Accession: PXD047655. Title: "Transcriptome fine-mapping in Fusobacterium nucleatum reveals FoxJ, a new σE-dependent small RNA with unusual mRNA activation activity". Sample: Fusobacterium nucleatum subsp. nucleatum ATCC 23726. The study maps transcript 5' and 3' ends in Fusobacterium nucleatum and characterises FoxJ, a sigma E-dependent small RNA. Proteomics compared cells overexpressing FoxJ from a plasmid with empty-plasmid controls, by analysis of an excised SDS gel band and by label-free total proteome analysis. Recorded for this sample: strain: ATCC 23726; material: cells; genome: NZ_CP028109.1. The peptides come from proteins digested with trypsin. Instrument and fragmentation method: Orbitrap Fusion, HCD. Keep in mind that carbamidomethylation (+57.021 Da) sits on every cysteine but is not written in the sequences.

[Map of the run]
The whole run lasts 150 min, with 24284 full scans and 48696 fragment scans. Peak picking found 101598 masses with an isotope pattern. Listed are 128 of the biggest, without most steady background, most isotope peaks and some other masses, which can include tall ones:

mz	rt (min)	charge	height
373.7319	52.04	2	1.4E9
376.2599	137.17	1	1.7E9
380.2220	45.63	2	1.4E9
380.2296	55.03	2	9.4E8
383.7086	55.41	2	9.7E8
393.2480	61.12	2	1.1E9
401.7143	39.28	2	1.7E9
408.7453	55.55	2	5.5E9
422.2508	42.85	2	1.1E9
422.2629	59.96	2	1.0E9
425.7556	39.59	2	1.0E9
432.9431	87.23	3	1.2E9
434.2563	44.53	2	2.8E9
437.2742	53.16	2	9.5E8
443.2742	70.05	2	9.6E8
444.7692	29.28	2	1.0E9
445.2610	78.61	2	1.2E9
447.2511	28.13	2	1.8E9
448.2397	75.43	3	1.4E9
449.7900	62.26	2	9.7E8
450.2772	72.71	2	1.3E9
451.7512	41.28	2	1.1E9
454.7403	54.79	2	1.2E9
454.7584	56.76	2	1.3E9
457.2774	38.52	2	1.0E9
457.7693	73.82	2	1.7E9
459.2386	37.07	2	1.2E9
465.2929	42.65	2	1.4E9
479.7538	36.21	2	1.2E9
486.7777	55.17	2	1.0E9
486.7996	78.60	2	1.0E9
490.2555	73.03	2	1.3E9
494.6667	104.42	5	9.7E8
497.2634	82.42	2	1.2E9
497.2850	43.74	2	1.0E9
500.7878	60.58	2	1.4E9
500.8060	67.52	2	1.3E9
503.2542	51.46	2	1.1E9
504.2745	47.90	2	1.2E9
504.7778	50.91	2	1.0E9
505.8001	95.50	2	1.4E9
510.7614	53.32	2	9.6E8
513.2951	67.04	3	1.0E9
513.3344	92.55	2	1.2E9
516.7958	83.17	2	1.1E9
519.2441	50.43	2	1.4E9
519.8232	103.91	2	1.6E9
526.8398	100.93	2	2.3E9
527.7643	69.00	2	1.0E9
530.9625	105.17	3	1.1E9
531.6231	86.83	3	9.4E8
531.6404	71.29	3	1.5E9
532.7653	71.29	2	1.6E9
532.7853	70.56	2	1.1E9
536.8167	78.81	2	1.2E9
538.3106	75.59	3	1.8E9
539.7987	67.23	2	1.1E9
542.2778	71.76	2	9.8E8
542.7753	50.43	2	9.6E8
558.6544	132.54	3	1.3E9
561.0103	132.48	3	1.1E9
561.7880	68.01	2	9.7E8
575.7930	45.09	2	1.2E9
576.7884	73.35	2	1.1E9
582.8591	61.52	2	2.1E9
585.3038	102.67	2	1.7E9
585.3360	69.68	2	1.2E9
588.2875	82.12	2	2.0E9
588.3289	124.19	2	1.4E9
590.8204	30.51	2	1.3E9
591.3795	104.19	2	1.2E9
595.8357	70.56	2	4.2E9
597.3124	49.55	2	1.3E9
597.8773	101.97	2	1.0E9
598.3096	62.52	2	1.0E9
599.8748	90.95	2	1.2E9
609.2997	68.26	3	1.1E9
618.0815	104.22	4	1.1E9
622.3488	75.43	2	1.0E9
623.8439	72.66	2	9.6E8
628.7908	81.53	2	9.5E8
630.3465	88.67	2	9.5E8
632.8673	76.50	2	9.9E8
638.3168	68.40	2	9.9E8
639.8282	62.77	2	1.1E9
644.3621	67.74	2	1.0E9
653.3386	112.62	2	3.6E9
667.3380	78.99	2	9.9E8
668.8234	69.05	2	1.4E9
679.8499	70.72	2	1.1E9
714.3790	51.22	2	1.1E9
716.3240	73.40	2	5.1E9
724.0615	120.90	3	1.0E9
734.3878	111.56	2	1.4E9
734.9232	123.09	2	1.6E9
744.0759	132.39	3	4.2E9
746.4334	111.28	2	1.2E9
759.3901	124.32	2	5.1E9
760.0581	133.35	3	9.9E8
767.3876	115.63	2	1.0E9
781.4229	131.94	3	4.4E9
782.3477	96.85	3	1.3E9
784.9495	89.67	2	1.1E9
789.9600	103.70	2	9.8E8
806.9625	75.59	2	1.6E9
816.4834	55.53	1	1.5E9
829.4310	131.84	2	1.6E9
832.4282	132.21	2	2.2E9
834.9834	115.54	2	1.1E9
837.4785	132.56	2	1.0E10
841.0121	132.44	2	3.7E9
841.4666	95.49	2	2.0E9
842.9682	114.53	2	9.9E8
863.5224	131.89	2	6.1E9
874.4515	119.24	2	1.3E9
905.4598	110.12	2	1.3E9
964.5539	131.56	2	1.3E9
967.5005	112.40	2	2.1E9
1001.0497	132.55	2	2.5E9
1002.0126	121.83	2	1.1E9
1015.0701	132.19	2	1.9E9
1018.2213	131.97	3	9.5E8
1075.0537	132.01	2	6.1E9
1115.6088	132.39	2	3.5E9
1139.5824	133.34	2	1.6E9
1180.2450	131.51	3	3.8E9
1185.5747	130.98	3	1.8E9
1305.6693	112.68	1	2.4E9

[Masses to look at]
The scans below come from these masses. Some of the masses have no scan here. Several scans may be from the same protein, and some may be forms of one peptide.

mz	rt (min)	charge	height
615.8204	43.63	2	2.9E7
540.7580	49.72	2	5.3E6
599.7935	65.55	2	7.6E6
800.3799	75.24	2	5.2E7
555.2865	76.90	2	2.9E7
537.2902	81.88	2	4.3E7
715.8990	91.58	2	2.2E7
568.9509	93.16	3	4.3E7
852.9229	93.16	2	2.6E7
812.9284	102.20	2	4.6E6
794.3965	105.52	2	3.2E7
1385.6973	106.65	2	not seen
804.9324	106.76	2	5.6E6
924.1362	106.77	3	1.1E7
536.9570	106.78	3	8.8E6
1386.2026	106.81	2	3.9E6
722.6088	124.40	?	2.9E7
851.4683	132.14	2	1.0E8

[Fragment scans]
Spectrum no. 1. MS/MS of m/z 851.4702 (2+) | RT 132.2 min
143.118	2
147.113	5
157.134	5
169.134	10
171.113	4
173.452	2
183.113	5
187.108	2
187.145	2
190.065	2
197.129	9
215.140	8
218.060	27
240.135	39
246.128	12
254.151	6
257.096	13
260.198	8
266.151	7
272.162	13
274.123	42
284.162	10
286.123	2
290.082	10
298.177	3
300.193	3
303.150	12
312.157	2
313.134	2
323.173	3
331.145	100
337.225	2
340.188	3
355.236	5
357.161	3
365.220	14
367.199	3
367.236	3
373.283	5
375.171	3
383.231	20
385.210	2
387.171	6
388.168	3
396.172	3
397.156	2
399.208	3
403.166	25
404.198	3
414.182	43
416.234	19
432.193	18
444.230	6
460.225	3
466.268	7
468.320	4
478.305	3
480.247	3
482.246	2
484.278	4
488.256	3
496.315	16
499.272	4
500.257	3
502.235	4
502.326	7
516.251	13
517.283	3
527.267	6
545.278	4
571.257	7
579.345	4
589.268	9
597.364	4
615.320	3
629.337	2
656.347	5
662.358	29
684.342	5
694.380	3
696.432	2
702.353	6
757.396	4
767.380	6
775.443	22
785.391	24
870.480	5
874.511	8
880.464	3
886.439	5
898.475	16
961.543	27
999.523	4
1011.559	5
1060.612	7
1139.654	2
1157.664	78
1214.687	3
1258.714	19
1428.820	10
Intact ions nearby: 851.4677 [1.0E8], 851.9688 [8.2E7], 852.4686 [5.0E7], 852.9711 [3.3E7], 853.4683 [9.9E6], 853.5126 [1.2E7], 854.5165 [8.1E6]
Peak assignments:
  147.113 y1
  260.198 y2
  373.283 y3
  502.326 y4
  662.358 y5
  775.443 y6
  874.511 y7
  961.543 y8
  1060.612 y9
  1157.664 y10
  1258.714 y11
  1428.820 y13
  274.123 b2
  331.145 b3
  444.230 b4
  545.278 b5
  1139.654 y10-H2O
  313.134 b3-H2O
  527.267 b5-H2O
  246.128 a2
  303.150 a3
  416.234 a4
  517.283 a5
  143.118 int(GL-CO)
  169.134 int(PV-CO)
  171.113 int(GL)
  187.108 int(VS)
  187.145 int(LT-CO)
  190.065 int(CG-CO)
  197.129 int(PV)
  215.140 int(LT)
  218.060 int(CG)
  254.151 int(GLT-H2O)
  266.151 int(PVS-H2O)
  272.162 int(GLT)
  284.162 int(PVS)
  290.082 int(CE)
  298.177 int(TPV)
  300.193 int(SVI)
  383.231 int(PVSV)
  385.210 int(TPVS)
  403.166 int(ICE)
  432.193 int(CGLT)
  460.225 int(SVIC)
  496.315 int(PVSVI)
  502.235 int(VICE)
  516.251 int(ICEI)
  656.347 int(PVSVIC)
Candidate peptides:
* ICGLTPVSVICEILK (confidence 99%)
From: Riboflavin biosynthesis protein RibBA (ribA, D5RAX5)

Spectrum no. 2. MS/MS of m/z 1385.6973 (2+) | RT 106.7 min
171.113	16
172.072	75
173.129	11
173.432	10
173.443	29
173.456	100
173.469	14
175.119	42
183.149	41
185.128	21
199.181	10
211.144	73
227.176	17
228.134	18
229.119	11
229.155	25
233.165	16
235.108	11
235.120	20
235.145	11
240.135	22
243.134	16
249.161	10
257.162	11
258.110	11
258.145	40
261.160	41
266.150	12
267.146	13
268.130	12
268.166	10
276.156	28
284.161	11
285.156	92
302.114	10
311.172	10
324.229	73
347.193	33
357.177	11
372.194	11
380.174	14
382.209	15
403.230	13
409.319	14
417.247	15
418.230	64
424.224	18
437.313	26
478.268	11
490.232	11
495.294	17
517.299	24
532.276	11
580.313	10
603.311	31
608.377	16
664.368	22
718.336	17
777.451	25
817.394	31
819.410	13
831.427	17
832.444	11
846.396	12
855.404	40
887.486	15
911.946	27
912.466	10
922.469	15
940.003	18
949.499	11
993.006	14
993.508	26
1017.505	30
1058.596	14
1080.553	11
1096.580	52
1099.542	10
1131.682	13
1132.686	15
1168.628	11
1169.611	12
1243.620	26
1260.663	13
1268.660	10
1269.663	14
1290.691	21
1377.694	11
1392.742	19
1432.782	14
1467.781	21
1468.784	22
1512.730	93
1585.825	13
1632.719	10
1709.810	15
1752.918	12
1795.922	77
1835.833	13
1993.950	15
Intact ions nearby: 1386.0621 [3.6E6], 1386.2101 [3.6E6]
Peak assignments:
  276.156 y2
  347.193 y3
  418.230 y4
  517.299 y5
  664.368 y6
  777.451 y7
  949.499 y9
  1835.833 y16
  1243.620 y22^2
  172.072 b2
  285.156 b3
  382.209 b4
  495.294 b5
  608.377 b6
  1993.950 b18
  258.145 y2-H2O
  267.146 b3-H2O
  268.130 b3-NH3
  478.268 b5-NH3
  257.162 a3
  268.166 int(GIP)
  324.229 int(IPL)
  437.313 int(IPLI)
Candidate peptides:
* NGIPLIIVDDENRENEGDLFVAAEK (confidence 50%)
* NGIPLIIVDDENRENEGDIFVAAEK (confidence 50%)
Mass alone cannot separate the I and L versions.
From: Riboflavin biosynthesis protein RibBA (ribA, D5RAX5)

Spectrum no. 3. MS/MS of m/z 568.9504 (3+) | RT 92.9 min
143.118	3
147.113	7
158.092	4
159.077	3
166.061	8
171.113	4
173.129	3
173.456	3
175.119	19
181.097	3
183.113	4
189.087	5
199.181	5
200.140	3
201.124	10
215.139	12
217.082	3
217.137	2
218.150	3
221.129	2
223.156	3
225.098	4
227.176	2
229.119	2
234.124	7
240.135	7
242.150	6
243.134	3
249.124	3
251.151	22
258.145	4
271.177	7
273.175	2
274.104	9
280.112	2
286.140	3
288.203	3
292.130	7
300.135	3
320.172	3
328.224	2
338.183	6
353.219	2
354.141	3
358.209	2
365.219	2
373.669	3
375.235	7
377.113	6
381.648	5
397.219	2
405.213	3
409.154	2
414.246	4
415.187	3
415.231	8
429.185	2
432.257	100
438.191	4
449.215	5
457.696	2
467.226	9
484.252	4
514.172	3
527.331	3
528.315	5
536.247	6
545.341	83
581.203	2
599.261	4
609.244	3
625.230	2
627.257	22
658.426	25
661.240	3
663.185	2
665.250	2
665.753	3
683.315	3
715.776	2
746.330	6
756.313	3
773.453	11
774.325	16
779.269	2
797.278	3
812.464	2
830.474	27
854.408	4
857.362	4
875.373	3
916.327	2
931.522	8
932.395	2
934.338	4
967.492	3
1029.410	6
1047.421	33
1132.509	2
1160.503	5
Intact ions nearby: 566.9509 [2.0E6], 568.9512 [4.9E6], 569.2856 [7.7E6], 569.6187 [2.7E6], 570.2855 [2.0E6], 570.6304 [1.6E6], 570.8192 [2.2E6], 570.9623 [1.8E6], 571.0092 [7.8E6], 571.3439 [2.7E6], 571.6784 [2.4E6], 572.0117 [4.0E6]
Peak assignments:
  175.119 y1
  288.203 y2
  375.235 y3
  432.257 y4
  545.341 y5
  273.175 y5^2
  658.426 y6
  773.453 y7
  830.474 y8
  931.522 y9
  251.151 b2
  338.183 b3
  467.226 b4
  627.257 b5
  774.325 b6
  875.373 b7
  438.191 b7^2
  932.395 b8
  1047.421 b9
  1160.503 b10
  158.092 y1-NH3
  271.177 y2-NH3
  358.209 y3-NH3
  414.246 y4-H2O
  415.231 y4-NH3
  527.331 y5-H2O
  528.315 y5-NH3
  812.464 y8-H2O
  320.172 b3-H2O
  449.215 b4-H2O
  609.244 b5-H2O
  756.313 b6-H2O
  857.362 b7-H2O
  429.185 b7-H2O^2
  457.696 b8-H2O^2
  1029.410 b9-H2O
  223.156 a2
  599.261 a5
  746.330 a6
  1132.509 a10
  143.118 int(LG-CO)
  159.077 int(TG)
  171.113 int(LG)
  173.129 int(SL-CO)
  183.113 int(SL-H2O)
  189.087 int(SE-CO)
  199.181 int(IL-CO)
  201.124 int(SL)
  217.082 int(SE)
  221.129 int(FT-CO)
  225.098 int(HS)
  227.176 int(IL)
  229.119 int(DI)
  240.135 int(LGS-H2O)
  249.124 int(FT)
  258.145 int(LGS)
  274.104 int(TGD)
  286.140 int(GDI)
  354.141 int(HSE)
  377.113 int(SEC)
  409.154 int(CFT)
  514.172 int(HSEC)
Candidate peptides:
* IHSECFTGDILGSLR (confidence 99%)
From: Riboflavin biosynthesis protein RibBA (ribA, D5RAX5)

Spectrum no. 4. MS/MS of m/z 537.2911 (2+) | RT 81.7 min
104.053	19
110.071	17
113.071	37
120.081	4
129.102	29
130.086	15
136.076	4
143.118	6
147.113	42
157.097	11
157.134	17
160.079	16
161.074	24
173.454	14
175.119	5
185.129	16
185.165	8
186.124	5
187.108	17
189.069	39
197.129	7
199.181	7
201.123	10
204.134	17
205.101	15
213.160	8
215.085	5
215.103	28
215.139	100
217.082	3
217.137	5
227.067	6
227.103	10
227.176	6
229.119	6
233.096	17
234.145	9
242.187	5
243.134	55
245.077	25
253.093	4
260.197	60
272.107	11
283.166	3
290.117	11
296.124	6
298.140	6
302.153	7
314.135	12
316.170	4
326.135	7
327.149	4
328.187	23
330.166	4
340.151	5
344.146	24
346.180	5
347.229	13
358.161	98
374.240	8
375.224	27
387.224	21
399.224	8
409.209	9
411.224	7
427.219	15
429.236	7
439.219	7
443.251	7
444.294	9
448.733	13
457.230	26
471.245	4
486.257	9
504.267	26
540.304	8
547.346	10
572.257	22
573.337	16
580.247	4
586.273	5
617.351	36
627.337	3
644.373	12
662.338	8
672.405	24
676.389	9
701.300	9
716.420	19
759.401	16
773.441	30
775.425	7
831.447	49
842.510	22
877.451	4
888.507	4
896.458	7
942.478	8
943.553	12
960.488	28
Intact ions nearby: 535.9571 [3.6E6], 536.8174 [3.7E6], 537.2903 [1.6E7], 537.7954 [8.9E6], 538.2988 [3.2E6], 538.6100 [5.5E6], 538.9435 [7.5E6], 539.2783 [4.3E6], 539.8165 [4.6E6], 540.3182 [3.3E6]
Peak assignments:
  147.113 y1
  260.197 y2
  375.224 y3
  504.267 y4
  617.351 y5
  716.420 y6
  831.447 y7
  960.488 y8
  243.134 b2
  358.161 b3
  457.230 b4
  129.102 y1-H2O
  130.086 y1-NH3
  242.187 y2-H2O
  486.257 y4-H2O
  942.478 y8-H2O
  340.151 b3-H2O
  439.219 b4-H2O
  215.139 a2
  330.166 a3
  429.236 a4
  326.135 int(EDV-H2O)
  328.187 int(DVL)
  344.146 int(EDV)
  471.245 int(LEDI)
Candidate peptides:
* IEDVLEDIK (confidence 99%)
From: Riboflavin biosynthesis protein RibBA (ribA, D5RAX5)

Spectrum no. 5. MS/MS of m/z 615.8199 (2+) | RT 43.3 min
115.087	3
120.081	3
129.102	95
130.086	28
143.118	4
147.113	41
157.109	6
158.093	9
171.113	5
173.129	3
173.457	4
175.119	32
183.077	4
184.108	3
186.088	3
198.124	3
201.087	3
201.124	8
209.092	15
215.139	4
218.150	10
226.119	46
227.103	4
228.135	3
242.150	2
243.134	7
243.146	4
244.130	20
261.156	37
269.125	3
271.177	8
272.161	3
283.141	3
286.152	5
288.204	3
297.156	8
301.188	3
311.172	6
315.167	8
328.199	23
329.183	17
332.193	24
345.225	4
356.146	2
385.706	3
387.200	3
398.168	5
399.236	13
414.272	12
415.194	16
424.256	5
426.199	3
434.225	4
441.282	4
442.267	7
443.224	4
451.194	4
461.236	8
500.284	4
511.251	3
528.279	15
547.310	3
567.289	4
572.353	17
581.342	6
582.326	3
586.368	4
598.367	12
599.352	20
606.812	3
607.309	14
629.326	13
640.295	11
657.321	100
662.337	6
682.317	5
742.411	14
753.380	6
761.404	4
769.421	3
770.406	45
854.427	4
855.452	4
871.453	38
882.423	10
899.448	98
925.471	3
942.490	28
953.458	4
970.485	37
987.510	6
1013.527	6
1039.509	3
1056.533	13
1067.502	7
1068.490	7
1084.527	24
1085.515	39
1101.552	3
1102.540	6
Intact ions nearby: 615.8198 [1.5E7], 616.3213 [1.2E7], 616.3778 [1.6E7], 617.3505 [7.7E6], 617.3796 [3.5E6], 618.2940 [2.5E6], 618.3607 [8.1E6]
Peak assignments:
  147.113 y1
  261.156 y2
  332.193 y3
  461.236 y4
  286.152 b2
  415.194 b3
  528.279 b4
  657.321 b5
  770.406 b6
  385.706 b6^2
  899.448 b7
  970.485 b8
  1084.527 b9
  129.102 y1-H2O
  130.086 y1-NH3
  243.146 y2-H2O
  244.130 y2-NH3
  315.167 y3-NH3
  443.224 y4-H2O
  269.125 b2-NH3
  398.168 b3-NH3
  511.251 b4-NH3
  640.295 b5-NH3
  753.380 b6-NH3
  882.423 b7-NH3
  953.458 b8-NH3
  1067.502 b9-NH3
  387.200 a3
  500.284 a4
  629.326 a5
  742.411 a6
  871.453 a7
  942.490 a8
  1056.533 a9
  606.812 parent-H2O^2
  607.309 parent-NH3^2
  158.093 int(AN-CO)
  183.077 int(EA-H2O)
  186.088 int(AN)
  201.087 int(EA)
  215.139 int(EI-CO)
  243.134 int(EI)
Candidate peptides:
* REEIEIEANK (confidence 99%)
From: Riboflavin biosynthesis protein RibBA (ribA, D5RAX5)

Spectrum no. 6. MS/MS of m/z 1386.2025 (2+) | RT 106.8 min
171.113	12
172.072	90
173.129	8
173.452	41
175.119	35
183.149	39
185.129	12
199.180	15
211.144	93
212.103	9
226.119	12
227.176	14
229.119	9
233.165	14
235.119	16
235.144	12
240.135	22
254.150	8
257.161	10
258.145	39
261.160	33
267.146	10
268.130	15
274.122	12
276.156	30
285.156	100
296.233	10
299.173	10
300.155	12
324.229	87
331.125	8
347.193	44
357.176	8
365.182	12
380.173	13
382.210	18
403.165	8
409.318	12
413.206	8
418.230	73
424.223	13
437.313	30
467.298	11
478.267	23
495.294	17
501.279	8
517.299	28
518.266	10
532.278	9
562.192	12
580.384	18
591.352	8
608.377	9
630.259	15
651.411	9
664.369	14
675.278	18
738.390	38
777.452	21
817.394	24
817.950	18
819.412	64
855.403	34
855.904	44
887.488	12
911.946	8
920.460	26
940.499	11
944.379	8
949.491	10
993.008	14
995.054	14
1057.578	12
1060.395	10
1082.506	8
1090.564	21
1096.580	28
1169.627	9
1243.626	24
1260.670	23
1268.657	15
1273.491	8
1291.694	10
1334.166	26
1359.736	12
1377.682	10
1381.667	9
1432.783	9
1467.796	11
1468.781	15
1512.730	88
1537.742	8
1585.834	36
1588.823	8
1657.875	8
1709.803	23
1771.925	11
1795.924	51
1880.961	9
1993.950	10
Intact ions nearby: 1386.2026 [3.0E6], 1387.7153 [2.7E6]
Peak assignments:
  276.156 y2
  347.193 y3
  418.230 y4
  517.299 y5
  664.369 y6
  777.452 y7
  1243.626 y22^2
  172.072 b2
  285.156 b3
  382.210 b4
  495.294 b5
  608.377 b6
  1993.950 b18
  258.145 y2-H2O
  267.146 b3-H2O
  268.130 b3-NH3
  365.182 b4-NH3
  478.267 b5-NH3
  591.352 b6-NH3
  257.161 a3
  467.298 a5
  580.384 a6
  324.229 int(IPL)
  437.313 int(IPLI)
  651.411 int(PLIIVD)
Candidate peptides:
* NGIPLIIVDDENRENEGDLFVAAEK selected as M+1 (confidence 65%)
* NGIPLIIVDDENRENEGDIFVAAEK selected as M+1 (confidence 30%)
Mass alone cannot separate the I and L versions.
From: Riboflavin biosynthesis protein RibBA (ribA, D5RAX5)

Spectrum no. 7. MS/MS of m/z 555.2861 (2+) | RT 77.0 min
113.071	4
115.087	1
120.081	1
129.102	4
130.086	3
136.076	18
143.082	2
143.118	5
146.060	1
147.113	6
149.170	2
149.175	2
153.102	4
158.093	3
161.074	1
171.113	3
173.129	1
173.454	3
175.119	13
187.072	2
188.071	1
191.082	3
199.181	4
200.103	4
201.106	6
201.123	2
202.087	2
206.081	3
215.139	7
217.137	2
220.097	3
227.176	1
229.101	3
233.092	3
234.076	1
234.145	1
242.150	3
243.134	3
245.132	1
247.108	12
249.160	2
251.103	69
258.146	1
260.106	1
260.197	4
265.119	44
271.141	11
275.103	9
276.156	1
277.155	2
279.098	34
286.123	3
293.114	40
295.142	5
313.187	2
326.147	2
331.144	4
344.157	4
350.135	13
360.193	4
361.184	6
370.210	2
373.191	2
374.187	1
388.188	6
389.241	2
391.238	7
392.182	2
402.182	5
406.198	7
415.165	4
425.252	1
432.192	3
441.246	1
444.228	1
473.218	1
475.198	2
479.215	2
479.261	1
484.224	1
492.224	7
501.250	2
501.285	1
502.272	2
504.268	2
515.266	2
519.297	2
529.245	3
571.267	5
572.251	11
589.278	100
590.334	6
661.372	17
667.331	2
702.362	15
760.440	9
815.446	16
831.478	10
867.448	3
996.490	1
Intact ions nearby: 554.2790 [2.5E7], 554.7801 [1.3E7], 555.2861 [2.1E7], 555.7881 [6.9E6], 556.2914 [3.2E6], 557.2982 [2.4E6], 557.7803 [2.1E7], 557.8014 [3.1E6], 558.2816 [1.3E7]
Peak assignments:
  147.113 y1
  260.197 y2
  391.238 y3
  519.297 y4
  590.334 y5
  661.372 y6
  760.440 y7
  831.478 y8
  279.098 b2
  350.135 b3
  129.102 y1-H2O
  130.086 y1-NH3
  501.285 y4-H2O
  502.272 y4-NH3
  251.103 a2
  242.150 int(AVA)
  271.141 int(AAQ)
  313.187 int(AVAA)
  331.144 int(AQM)
  370.210 int(VAAQ)
  373.191 int(QML)
  402.182 int(AAQM)
  444.228 int(AQML)
  136.076 immonium Y
Candidate peptides:
* DYAVAAQMLK (confidence 99%)
From: Riboflavin biosynthesis protein RibBA (ribA, D5RAX5)
Probably co-isolated: EYLIPMGER, charge 2, m/z 554.28; its peaks: y1 175.119, b2 293.114, y3 361.184, b3 406.198, y4 492.224, y5 589.278, y6 702.362, y7 815.446

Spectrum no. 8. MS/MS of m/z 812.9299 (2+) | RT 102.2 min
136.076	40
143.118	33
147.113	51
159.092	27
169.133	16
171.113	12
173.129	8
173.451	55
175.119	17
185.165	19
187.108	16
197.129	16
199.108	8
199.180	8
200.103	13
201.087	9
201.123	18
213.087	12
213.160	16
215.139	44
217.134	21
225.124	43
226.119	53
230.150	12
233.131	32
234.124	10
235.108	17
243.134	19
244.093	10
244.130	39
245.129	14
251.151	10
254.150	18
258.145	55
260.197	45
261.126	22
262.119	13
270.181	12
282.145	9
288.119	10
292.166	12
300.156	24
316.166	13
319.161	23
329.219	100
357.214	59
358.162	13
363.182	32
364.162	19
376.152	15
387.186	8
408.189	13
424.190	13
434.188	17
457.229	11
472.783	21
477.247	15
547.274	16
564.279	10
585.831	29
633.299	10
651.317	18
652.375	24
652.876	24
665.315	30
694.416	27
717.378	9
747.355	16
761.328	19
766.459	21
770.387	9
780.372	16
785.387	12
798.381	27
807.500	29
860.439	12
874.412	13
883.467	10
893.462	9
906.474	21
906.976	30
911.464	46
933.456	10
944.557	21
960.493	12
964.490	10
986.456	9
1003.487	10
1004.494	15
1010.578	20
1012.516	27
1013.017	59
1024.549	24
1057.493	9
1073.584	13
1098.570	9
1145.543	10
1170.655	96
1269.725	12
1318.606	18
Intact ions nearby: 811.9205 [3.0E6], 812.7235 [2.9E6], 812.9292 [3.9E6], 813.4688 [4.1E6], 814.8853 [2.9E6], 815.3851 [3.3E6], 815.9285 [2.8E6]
Against scan 4, the neutral mass is about 551.28 Da heavier. Shared peaks include scan 4's y1, y2 and y8.
Peak assignments:
  147.113 y1
  260.197 y2
  960.493 y8
  1073.584 y9
  261.126 b2
  424.190 b3
  357.214 y3-H2O
  197.129 b2-CH4SO
  233.131 a2
  136.076 immonium Y
Candidate peptides:
* M(+15.99)IYKIEDVLEDIK (confidence 90%)
From: Riboflavin biosynthesis protein RibBA (ribA, D5RAX5)
Probably co-isolated: VSGIVPEHLSSFLLK, charge 2, m/z 813.47; its peaks: b2 187.108, b3 244.130, y6 694.416, y7 807.500, y8 944.557, y10 1170.655, y11 1269.725

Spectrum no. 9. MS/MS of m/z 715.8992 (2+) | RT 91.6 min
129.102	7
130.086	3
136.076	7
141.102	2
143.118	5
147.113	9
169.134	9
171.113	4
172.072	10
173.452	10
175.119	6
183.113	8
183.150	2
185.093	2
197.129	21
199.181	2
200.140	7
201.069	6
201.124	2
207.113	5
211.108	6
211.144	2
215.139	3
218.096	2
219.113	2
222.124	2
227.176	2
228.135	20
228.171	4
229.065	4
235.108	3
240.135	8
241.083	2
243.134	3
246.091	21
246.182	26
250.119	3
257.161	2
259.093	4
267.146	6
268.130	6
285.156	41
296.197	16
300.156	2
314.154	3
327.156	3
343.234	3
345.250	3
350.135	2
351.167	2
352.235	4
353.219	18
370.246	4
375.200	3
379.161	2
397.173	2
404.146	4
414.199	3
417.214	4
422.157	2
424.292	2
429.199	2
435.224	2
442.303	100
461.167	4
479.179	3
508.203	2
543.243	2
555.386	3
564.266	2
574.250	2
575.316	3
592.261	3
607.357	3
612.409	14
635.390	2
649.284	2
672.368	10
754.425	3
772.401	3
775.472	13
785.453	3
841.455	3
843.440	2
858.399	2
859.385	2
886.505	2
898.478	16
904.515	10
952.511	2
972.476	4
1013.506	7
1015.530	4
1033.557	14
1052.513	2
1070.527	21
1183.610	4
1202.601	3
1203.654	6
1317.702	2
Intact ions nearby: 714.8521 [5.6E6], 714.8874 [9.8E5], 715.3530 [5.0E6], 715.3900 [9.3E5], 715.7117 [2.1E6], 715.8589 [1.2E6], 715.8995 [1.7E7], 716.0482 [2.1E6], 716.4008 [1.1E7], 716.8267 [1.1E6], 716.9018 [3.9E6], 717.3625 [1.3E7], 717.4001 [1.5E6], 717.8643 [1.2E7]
Peak assignments:
  147.113 y1
  246.182 y2
  345.250 y3
  442.303 y4
  555.386 y5
  612.409 y6
  775.472 y7
  904.515 y8
  1033.557 y9
  1203.654 y11
  1317.702 y12
  228.135 b2
  285.156 b3
  129.102 y1-H2O
  130.086 y1-NH3
  228.171 y2-H2O
  424.292 y4-H2O
  886.505 y8-H2O
  211.108 b2-NH3
  267.146 b3-H2O
  268.130 b3-NH3
  858.399 b8-H2O
  859.385 b8-NH3
  972.476 b9-NH3
  200.140 a2
  257.161 a3
  143.118 int(GL-CO)
  169.134 int(PV-CO)
  171.113 int(GL)
  172.072 int(NG)
  183.150 int(IP-CO)
  197.129 int(PV)
  211.144 int(IP)
  215.139 int(LE-CO)
  241.083 int(EE-H2O)
  243.134 int(LE)
  259.093 int(EE)
  296.197 int(PVV)
  300.156 int(GLE)
  350.135 int(EYG)
  404.146 int(EEY-H2O)
  414.199 int(NGLE)
  422.157 int(EEY)
  429.199 int(GLEE)
  479.179 int(EEYG)
  136.076 immonium Y
Candidate peptides:
* INGLEEYGIPVVK (confidence 99%)
From: Riboflavin biosynthesis protein RibBA (ribA, D5RAX5)

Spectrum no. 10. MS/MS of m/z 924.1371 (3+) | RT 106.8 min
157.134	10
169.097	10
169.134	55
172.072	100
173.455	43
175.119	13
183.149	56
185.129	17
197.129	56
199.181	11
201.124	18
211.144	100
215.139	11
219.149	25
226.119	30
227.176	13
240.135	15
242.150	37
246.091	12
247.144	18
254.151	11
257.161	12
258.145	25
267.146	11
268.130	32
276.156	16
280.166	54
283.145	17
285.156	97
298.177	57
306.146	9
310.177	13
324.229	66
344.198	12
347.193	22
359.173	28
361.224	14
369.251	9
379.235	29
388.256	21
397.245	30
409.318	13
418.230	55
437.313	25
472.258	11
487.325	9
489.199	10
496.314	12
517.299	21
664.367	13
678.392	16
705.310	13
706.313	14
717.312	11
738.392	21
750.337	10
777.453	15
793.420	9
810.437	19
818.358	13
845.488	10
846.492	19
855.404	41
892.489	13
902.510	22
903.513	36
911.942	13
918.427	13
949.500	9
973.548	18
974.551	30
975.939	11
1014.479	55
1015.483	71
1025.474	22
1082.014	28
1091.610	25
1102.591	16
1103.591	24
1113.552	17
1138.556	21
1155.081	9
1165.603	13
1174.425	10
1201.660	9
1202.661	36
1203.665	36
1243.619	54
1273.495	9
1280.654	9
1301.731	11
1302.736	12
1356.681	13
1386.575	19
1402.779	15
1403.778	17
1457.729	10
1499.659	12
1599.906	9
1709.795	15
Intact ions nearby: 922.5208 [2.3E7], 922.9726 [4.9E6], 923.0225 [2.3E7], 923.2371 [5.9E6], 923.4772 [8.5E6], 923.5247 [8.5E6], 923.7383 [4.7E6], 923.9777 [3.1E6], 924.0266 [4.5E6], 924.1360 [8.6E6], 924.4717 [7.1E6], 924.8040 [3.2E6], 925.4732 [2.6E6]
Peak assignments:
  276.156 y2
  347.193 y3
  418.230 y4
  517.299 y5
  664.367 y6
  777.453 y7
  949.500 y9
  918.427 y16^2
  975.939 y17^2
  1025.474 y18^2
  1082.014 y19^2
  1138.556 y20^2
  1243.619 y22^2
  172.072 b2
  285.156 b3
  258.145 y2-H2O
  267.146 b3-H2O
  268.130 b3-NH3
  257.161 a3
  242.150 int(VAA)
  324.229 int(IPL)
  437.313 int(IPLI)
Candidate peptides:
* NGIPLIIVDDENRENEGDLFVAAEK (confidence 50%)
* NGIPLIIVDDENRENEGDIFVAAEK (confidence 50%)
Mass alone cannot separate the I and L versions.
From: Riboflavin biosynthesis protein RibBA (ribA, D5RAX5)

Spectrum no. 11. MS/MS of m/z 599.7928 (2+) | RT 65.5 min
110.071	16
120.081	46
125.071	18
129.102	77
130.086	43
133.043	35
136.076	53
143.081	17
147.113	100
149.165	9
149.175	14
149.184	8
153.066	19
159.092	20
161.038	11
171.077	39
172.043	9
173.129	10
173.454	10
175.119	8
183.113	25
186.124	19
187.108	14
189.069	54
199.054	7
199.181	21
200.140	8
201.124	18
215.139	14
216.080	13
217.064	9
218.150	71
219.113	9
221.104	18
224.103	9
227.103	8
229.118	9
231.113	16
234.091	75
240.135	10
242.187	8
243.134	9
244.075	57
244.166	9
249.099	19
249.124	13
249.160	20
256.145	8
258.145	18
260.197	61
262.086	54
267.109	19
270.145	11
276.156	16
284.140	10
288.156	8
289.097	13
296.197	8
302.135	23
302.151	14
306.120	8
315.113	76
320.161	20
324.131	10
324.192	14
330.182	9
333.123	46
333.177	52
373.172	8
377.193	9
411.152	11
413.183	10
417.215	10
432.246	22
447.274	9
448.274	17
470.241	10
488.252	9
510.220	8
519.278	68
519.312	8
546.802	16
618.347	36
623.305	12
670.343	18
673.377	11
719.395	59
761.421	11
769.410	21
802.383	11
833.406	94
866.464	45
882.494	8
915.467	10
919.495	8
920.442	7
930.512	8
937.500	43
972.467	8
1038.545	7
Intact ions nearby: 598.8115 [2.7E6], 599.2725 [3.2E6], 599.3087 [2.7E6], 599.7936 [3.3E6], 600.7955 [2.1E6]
Peak assignments:
  147.113 y1
  218.150 y2
  333.177 y3
  432.246 y4
  519.278 y5
  618.347 y6
  719.395 y7
  866.464 y8
  937.500 y9
  1038.545 y10
  262.086 b2
  333.123 b3
  129.102 y1-H2O
  130.086 y1-NH3
  200.140 y2-H2O
  201.124 y2-NH3
  919.495 y9-H2O
  244.075 b2-H2O
  315.113 b3-H2O
  133.043 a1
  234.091 a2
  187.108 int(VS)
  219.113 int(AF)
  231.113 int(FT-H2O)
  249.124 int(FT)
  270.145 int(TVS-H2O)
  288.156 int(TVS)
  302.135 int(SVD)
  302.151 int(TAF-H2O)
  320.161 int(TAF)
  373.172 int(SVDA)
  120.081 immonium F
Candidate peptides:
* CTAFTVSVDAK (confidence 99%)
From: Riboflavin biosynthesis protein RibBA (ribA, D5RAX5)

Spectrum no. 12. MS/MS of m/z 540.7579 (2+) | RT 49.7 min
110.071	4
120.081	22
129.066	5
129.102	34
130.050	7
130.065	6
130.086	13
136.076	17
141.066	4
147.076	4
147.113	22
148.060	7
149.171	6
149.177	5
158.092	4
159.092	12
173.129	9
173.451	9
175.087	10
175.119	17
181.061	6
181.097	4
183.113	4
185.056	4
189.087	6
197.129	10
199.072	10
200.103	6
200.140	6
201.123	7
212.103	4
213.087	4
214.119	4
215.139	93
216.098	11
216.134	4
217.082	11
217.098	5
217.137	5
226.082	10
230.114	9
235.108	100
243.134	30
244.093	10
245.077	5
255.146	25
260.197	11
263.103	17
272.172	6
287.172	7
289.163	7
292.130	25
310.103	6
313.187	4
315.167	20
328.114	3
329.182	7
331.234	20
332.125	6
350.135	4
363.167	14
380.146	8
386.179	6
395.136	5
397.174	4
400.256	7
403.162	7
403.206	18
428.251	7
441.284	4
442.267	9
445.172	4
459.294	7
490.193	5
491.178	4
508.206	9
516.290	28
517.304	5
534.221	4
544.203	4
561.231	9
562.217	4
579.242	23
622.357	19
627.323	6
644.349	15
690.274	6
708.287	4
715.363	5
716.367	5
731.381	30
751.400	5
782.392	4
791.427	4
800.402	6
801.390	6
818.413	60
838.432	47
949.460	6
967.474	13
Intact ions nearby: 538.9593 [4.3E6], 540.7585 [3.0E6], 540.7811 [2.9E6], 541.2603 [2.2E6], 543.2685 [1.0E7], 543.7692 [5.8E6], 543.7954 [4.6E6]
Peak assignments:
  175.119 y1
  289.163 y2
  403.206 y3
  516.290 y4
  644.349 y5
  731.381 y6
  818.413 y7
  263.103 b2
  350.135 b3
  158.092 y1-NH3
  386.179 y3-NH3
  627.323 y5-NH3
  800.402 y7-H2O
  801.390 y7-NH3
  332.125 b3-H2O
  235.108 a2
  329.182 int(SQI)
  120.081 immonium F
Candidate peptides:
* DFSSQINNR (confidence 99%)
From: MBOAT family protein (HMPREF0397_1938, D5RFF3)
Probably co-isolated: LESEYQAIK, charge 2, m/z 540.78; its peaks: y1 147.113, b2 243.134, y2 260.197, y3 331.234, y4 459.294, y5 622.357, y6 751.400, y7 838.432, y8 967.474

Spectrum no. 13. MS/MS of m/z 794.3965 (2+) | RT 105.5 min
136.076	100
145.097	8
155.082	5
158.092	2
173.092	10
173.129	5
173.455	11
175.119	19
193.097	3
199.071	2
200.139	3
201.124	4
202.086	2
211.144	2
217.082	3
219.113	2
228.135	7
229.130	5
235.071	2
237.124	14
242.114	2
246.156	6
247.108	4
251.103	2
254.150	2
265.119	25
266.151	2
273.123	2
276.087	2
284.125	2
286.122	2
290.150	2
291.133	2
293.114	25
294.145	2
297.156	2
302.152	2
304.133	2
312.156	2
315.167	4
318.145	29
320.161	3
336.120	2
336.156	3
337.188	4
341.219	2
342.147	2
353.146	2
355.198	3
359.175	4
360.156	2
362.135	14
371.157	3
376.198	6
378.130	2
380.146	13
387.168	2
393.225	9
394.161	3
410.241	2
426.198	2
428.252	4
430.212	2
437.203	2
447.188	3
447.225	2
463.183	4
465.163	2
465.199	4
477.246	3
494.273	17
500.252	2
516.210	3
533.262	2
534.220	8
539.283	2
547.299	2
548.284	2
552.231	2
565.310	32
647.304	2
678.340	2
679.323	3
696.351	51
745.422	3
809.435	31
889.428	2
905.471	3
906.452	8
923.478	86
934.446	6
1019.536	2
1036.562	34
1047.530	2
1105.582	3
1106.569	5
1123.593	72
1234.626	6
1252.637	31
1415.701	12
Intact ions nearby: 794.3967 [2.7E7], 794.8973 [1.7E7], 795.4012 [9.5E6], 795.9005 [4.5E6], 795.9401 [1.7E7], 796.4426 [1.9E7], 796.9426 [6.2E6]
Peak assignments:
  175.119 y1
  246.156 y2
  393.225 y3
  494.273 y4
  565.310 y5
  696.351 y6
  809.435 y7
  923.478 y8
  1036.562 y9
  1123.593 y10
  1252.637 y11
  1415.701 y12
  173.092 b2
  336.156 b3
  465.199 b4
  552.231 b5
  158.092 y1-NH3
  229.130 y2-NH3
  376.198 y3-NH3
  477.246 y4-NH3
  547.299 y5-H2O
  548.284 y5-NH3
  678.340 y6-H2O
  679.323 y6-NH3
  905.471 y8-H2O
  906.452 y8-NH3
  1019.536 y9-NH3
  1105.582 y10-H2O
  1106.569 y10-NH3
  1234.626 y11-H2O
  155.082 b2-H2O
  318.145 b3-H2O
  447.188 b4-H2O
  534.220 b5-H2O
  647.304 b6-H2O
  145.097 a2
  437.203 a4
  173.129 int(SI-CO)
  199.071 int(ES-H2O)
  200.139 int(IN-CO)
  201.124 int(SI)
  217.082 int(ES)
  219.113 int(FA)
  228.135 int(IN)
  237.124 int(TY-CO)
  247.108 int(TY-H2O)
  265.119 int(TY)
  286.122 int(MAT-H2O)
  293.114 int(YE)
  297.156 int(SIN-H2O)
  302.152 int(ATF-H2O)
  304.133 int(MAT)
  315.167 int(SIN)
  320.161 int(ATF)
  341.219 int(INL)
  359.175 int(NLM)
  362.135 int(YES-H2O)
  380.146 int(YES)
  394.161 int(TYE)
  428.252 int(SINL)
  430.212 int(NLMA)
  136.076 immonium Y
Candidate peptides:
* ATYESINLMATFAR (confidence 99%)
From: Riboflavin biosynthesis protein RibBA (ribA, D5RAX5)

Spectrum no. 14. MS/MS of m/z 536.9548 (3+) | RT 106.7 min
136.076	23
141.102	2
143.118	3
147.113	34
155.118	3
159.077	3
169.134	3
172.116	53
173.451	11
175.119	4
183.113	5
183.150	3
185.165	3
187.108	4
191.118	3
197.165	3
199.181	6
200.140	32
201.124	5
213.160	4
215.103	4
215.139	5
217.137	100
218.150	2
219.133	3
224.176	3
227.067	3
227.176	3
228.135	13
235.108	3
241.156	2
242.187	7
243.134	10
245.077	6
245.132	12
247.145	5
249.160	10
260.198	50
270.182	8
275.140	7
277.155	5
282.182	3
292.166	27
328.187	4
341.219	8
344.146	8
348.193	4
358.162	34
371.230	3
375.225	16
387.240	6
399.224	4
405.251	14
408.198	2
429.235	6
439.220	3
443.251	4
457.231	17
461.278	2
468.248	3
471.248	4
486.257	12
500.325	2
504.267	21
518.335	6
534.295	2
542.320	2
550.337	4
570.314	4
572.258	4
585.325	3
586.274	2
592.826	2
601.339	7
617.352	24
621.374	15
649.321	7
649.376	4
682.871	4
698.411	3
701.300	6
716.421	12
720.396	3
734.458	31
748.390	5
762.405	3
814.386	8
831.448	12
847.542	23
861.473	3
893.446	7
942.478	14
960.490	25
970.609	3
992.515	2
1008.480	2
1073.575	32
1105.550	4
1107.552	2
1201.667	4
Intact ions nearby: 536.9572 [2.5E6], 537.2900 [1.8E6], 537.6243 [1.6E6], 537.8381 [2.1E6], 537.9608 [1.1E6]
Compared with scan 8, this peptide measures about 16.00 Da lighter. Recurring here: scan 8's y1, y2, y8 and y9. Moved by the same mass: scan 8's b3 to 408.198.
Peak assignments:
  147.113 y1
  260.198 y2
  375.225 y3
  504.267 y4
  617.352 y5
  716.421 y6
  831.448 y7
  960.490 y8
  1073.575 y9
  1201.667 y10
  601.339 y10^2
  682.871 y11^2
  245.132 b2
  408.198 b3
  649.376 b5
  893.446 b7
  992.515 b8
  242.187 y2-H2O
  486.257 y4-H2O
  698.411 y6-H2O
  942.478 y8-H2O
  592.826 y10-NH3^2
  217.137 a2
  185.165 int(VL-CO)
  187.108 int(DV-CO)
  213.160 int(VL)
  215.103 int(DV)
  215.139 int(IE-CO)
  227.067 int(ED-H2O)
  243.134 int(IE)
  245.077 int(ED)
  249.160 int(IY-CO)
  277.155 int(IY)
  292.166 int(YK)
  328.187 int(DVL)
  344.146 int(EDV)
  358.162 int(IED)
  371.230 int(KIE)
  405.251 int(IYK)
  457.231 int(IEDV)
  471.248 int(LEDI)
  518.335 int(IYKI)
  534.295 int(YKIE)
  136.076 immonium Y
Candidate peptides:
* MIYKIEDVLEDIK (confidence 99%)
From: Riboflavin biosynthesis protein RibBA (ribA, D5RAX5)

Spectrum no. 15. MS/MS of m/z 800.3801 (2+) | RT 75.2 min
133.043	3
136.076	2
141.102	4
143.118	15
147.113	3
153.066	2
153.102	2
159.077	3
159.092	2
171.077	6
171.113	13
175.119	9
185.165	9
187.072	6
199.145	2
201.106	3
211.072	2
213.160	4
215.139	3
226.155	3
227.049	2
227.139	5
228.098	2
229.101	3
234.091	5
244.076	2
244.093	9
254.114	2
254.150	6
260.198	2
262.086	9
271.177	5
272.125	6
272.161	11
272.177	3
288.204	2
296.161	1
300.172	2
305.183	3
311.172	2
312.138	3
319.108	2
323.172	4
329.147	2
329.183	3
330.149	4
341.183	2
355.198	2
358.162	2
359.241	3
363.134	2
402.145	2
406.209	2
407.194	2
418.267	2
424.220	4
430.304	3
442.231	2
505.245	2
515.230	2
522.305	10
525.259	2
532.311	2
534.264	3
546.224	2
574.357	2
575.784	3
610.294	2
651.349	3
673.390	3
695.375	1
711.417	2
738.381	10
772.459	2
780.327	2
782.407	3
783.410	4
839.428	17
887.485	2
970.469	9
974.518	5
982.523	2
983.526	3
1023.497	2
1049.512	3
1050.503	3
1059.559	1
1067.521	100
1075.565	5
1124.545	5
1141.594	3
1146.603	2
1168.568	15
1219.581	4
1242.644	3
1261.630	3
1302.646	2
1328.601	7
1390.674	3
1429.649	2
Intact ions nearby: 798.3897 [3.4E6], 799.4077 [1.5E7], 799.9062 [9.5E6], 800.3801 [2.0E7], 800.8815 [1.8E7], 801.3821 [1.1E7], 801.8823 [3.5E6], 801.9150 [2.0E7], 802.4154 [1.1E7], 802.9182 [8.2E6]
Peak assignments:
  175.119 y1
  288.204 y2
  359.241 y3
  522.305 y4
  651.349 y5
  738.381 y6
  839.428 y7
  970.469 y8
  1067.521 y9
  534.264 y9^2
  1168.568 y10
  1328.601 y11
  1429.649 y12
  171.113 b2
  272.161 b3
  271.177 y2-NH3
  1049.512 y9-H2O
  1050.503 y9-NH3
  525.259 y9-H2O^2
  575.784 y10-H2O^2
  153.102 b2-H2O
  254.150 b3-H2O
  515.230 b5-H2O
  143.118 a2
  201.106 int(PM-CO)
  215.139 int(LT)
  229.101 int(PM)
  234.091 int(TC-CO)
  244.076 int(TC-H2O)
  262.086 int(TC)
  312.138 int(TPM-H2O)
  330.149 int(TPM)
  363.134 int(TCT)
  546.224 int(PMTSE)
  133.043 immonium C(cam)
  136.076 immonium Y
Candidate peptides:
* GLTCTPMTSEYAIR (confidence 98%)
From: Riboflavin biosynthesis protein RibBA (ribA, D5RAX5)
Probably co-isolated: GEGLTGTSISYNLGTK, charge 2, m/z 799.41; its peaks: y1 147.113, b2 187.072, b3 244.093, y3 305.183, y4 418.267, y5 532.311, y6 695.375, y7 782.407, y9 982.523

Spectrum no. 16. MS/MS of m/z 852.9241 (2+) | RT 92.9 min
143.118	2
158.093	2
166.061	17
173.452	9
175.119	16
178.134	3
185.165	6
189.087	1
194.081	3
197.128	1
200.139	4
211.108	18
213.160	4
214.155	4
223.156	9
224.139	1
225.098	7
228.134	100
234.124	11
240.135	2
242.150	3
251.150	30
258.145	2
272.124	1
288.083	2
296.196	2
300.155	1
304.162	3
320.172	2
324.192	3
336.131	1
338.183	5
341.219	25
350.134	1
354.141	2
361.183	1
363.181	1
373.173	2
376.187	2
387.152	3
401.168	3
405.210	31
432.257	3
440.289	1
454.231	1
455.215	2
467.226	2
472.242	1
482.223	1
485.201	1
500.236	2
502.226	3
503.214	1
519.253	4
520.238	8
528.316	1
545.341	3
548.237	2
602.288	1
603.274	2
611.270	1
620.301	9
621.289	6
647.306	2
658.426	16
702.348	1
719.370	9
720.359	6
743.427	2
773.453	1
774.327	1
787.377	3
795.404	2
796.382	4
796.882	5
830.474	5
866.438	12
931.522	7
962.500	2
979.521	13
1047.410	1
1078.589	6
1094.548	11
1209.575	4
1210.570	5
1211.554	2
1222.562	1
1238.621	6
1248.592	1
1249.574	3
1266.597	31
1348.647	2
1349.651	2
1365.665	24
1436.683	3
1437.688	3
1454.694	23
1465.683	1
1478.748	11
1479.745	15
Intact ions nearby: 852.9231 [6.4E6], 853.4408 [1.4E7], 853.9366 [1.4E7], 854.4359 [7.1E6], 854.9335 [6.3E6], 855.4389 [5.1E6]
The same neutral mass as scan 3, at another charge and at about the same time. Shared peaks include scan 3's b6, y1, y4, y5, y6, y7, y8 and y9.
Peak assignments:
  175.119 y1
  432.257 y4
  545.341 y5
  658.426 y6
  773.453 y7
  830.474 y8
  931.522 y9
  1078.589 y10
  1238.621 y11
  1454.694 y13
  796.382 y14^2
  251.150 b2
  338.183 b3
  467.226 b4
  774.327 b6
  158.093 y1-NH3
  528.316 y5-NH3
  1349.651 y12-H2O
  1436.683 y13-H2O
  787.377 y14-H2O^2
  320.172 b3-H2O
  223.156 a2
  240.135 int(LGS-H2O)
  258.145 int(LGS)
  336.131 int(HSE-H2O)
  354.141 int(HSE)
  796.882 y14^2 iso1
  1437.688 y13-H2O iso1
Candidate peptides:
* IHSECFTGDILGSLR (confidence 99%)
From: Riboflavin biosynthesis protein RibBA (ribA, D5RAX5)

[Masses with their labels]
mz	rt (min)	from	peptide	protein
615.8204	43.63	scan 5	REEIEIEANK	ribA
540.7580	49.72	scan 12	DFSSQINNR	MBOAT family protein (D5RFF3)
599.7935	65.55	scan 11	CTAFTVSVDAK	ribA
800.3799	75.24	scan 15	GLTCTPMTSEYAIR	ribA
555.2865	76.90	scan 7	DYAVAAQMLK	ribA
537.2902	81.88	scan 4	IEDVLEDIK	ribA
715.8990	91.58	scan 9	INGLEEYGIPVVK	ribA
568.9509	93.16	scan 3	IHSECFTGDILGSLR	ribA
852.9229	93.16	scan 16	IHSECFTGDILGSLR	ribA
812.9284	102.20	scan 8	M(+15.99)IYKIEDVLEDIK	ribA
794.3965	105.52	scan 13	ATYESINLMATFAR	ribA
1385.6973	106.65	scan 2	NGIPLIIVDDENRENEGDLFVAAEK (I or L uncertain)	ribA
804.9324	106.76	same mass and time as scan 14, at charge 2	MIYKIEDVLEDIK	ribA
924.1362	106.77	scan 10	NGIPLIIVDDENRENEGDLFVAAEK (I or L uncertain)	ribA
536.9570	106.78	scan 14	MIYKIEDVLEDIK	ribA
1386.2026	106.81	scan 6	NGIPLIIVDDENRENEGDLFVAAEK selected as M+1 (I or L uncertain)	ribA
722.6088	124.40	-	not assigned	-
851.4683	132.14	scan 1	ICGLTPVSVICEILK	ribA

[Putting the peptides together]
- Scans 1, 2, 3, 4, 5, 6, 7, 8, 9, 10, 11, 13, 14, 15 and 16: 11 peptides of Riboflavin biosynthesis protein RibBA (ribA, D5RAX5). These scans cover residues 1-66, 81-91, 152-166, 252-266, 331-340 and 357-379 of its 399 residues.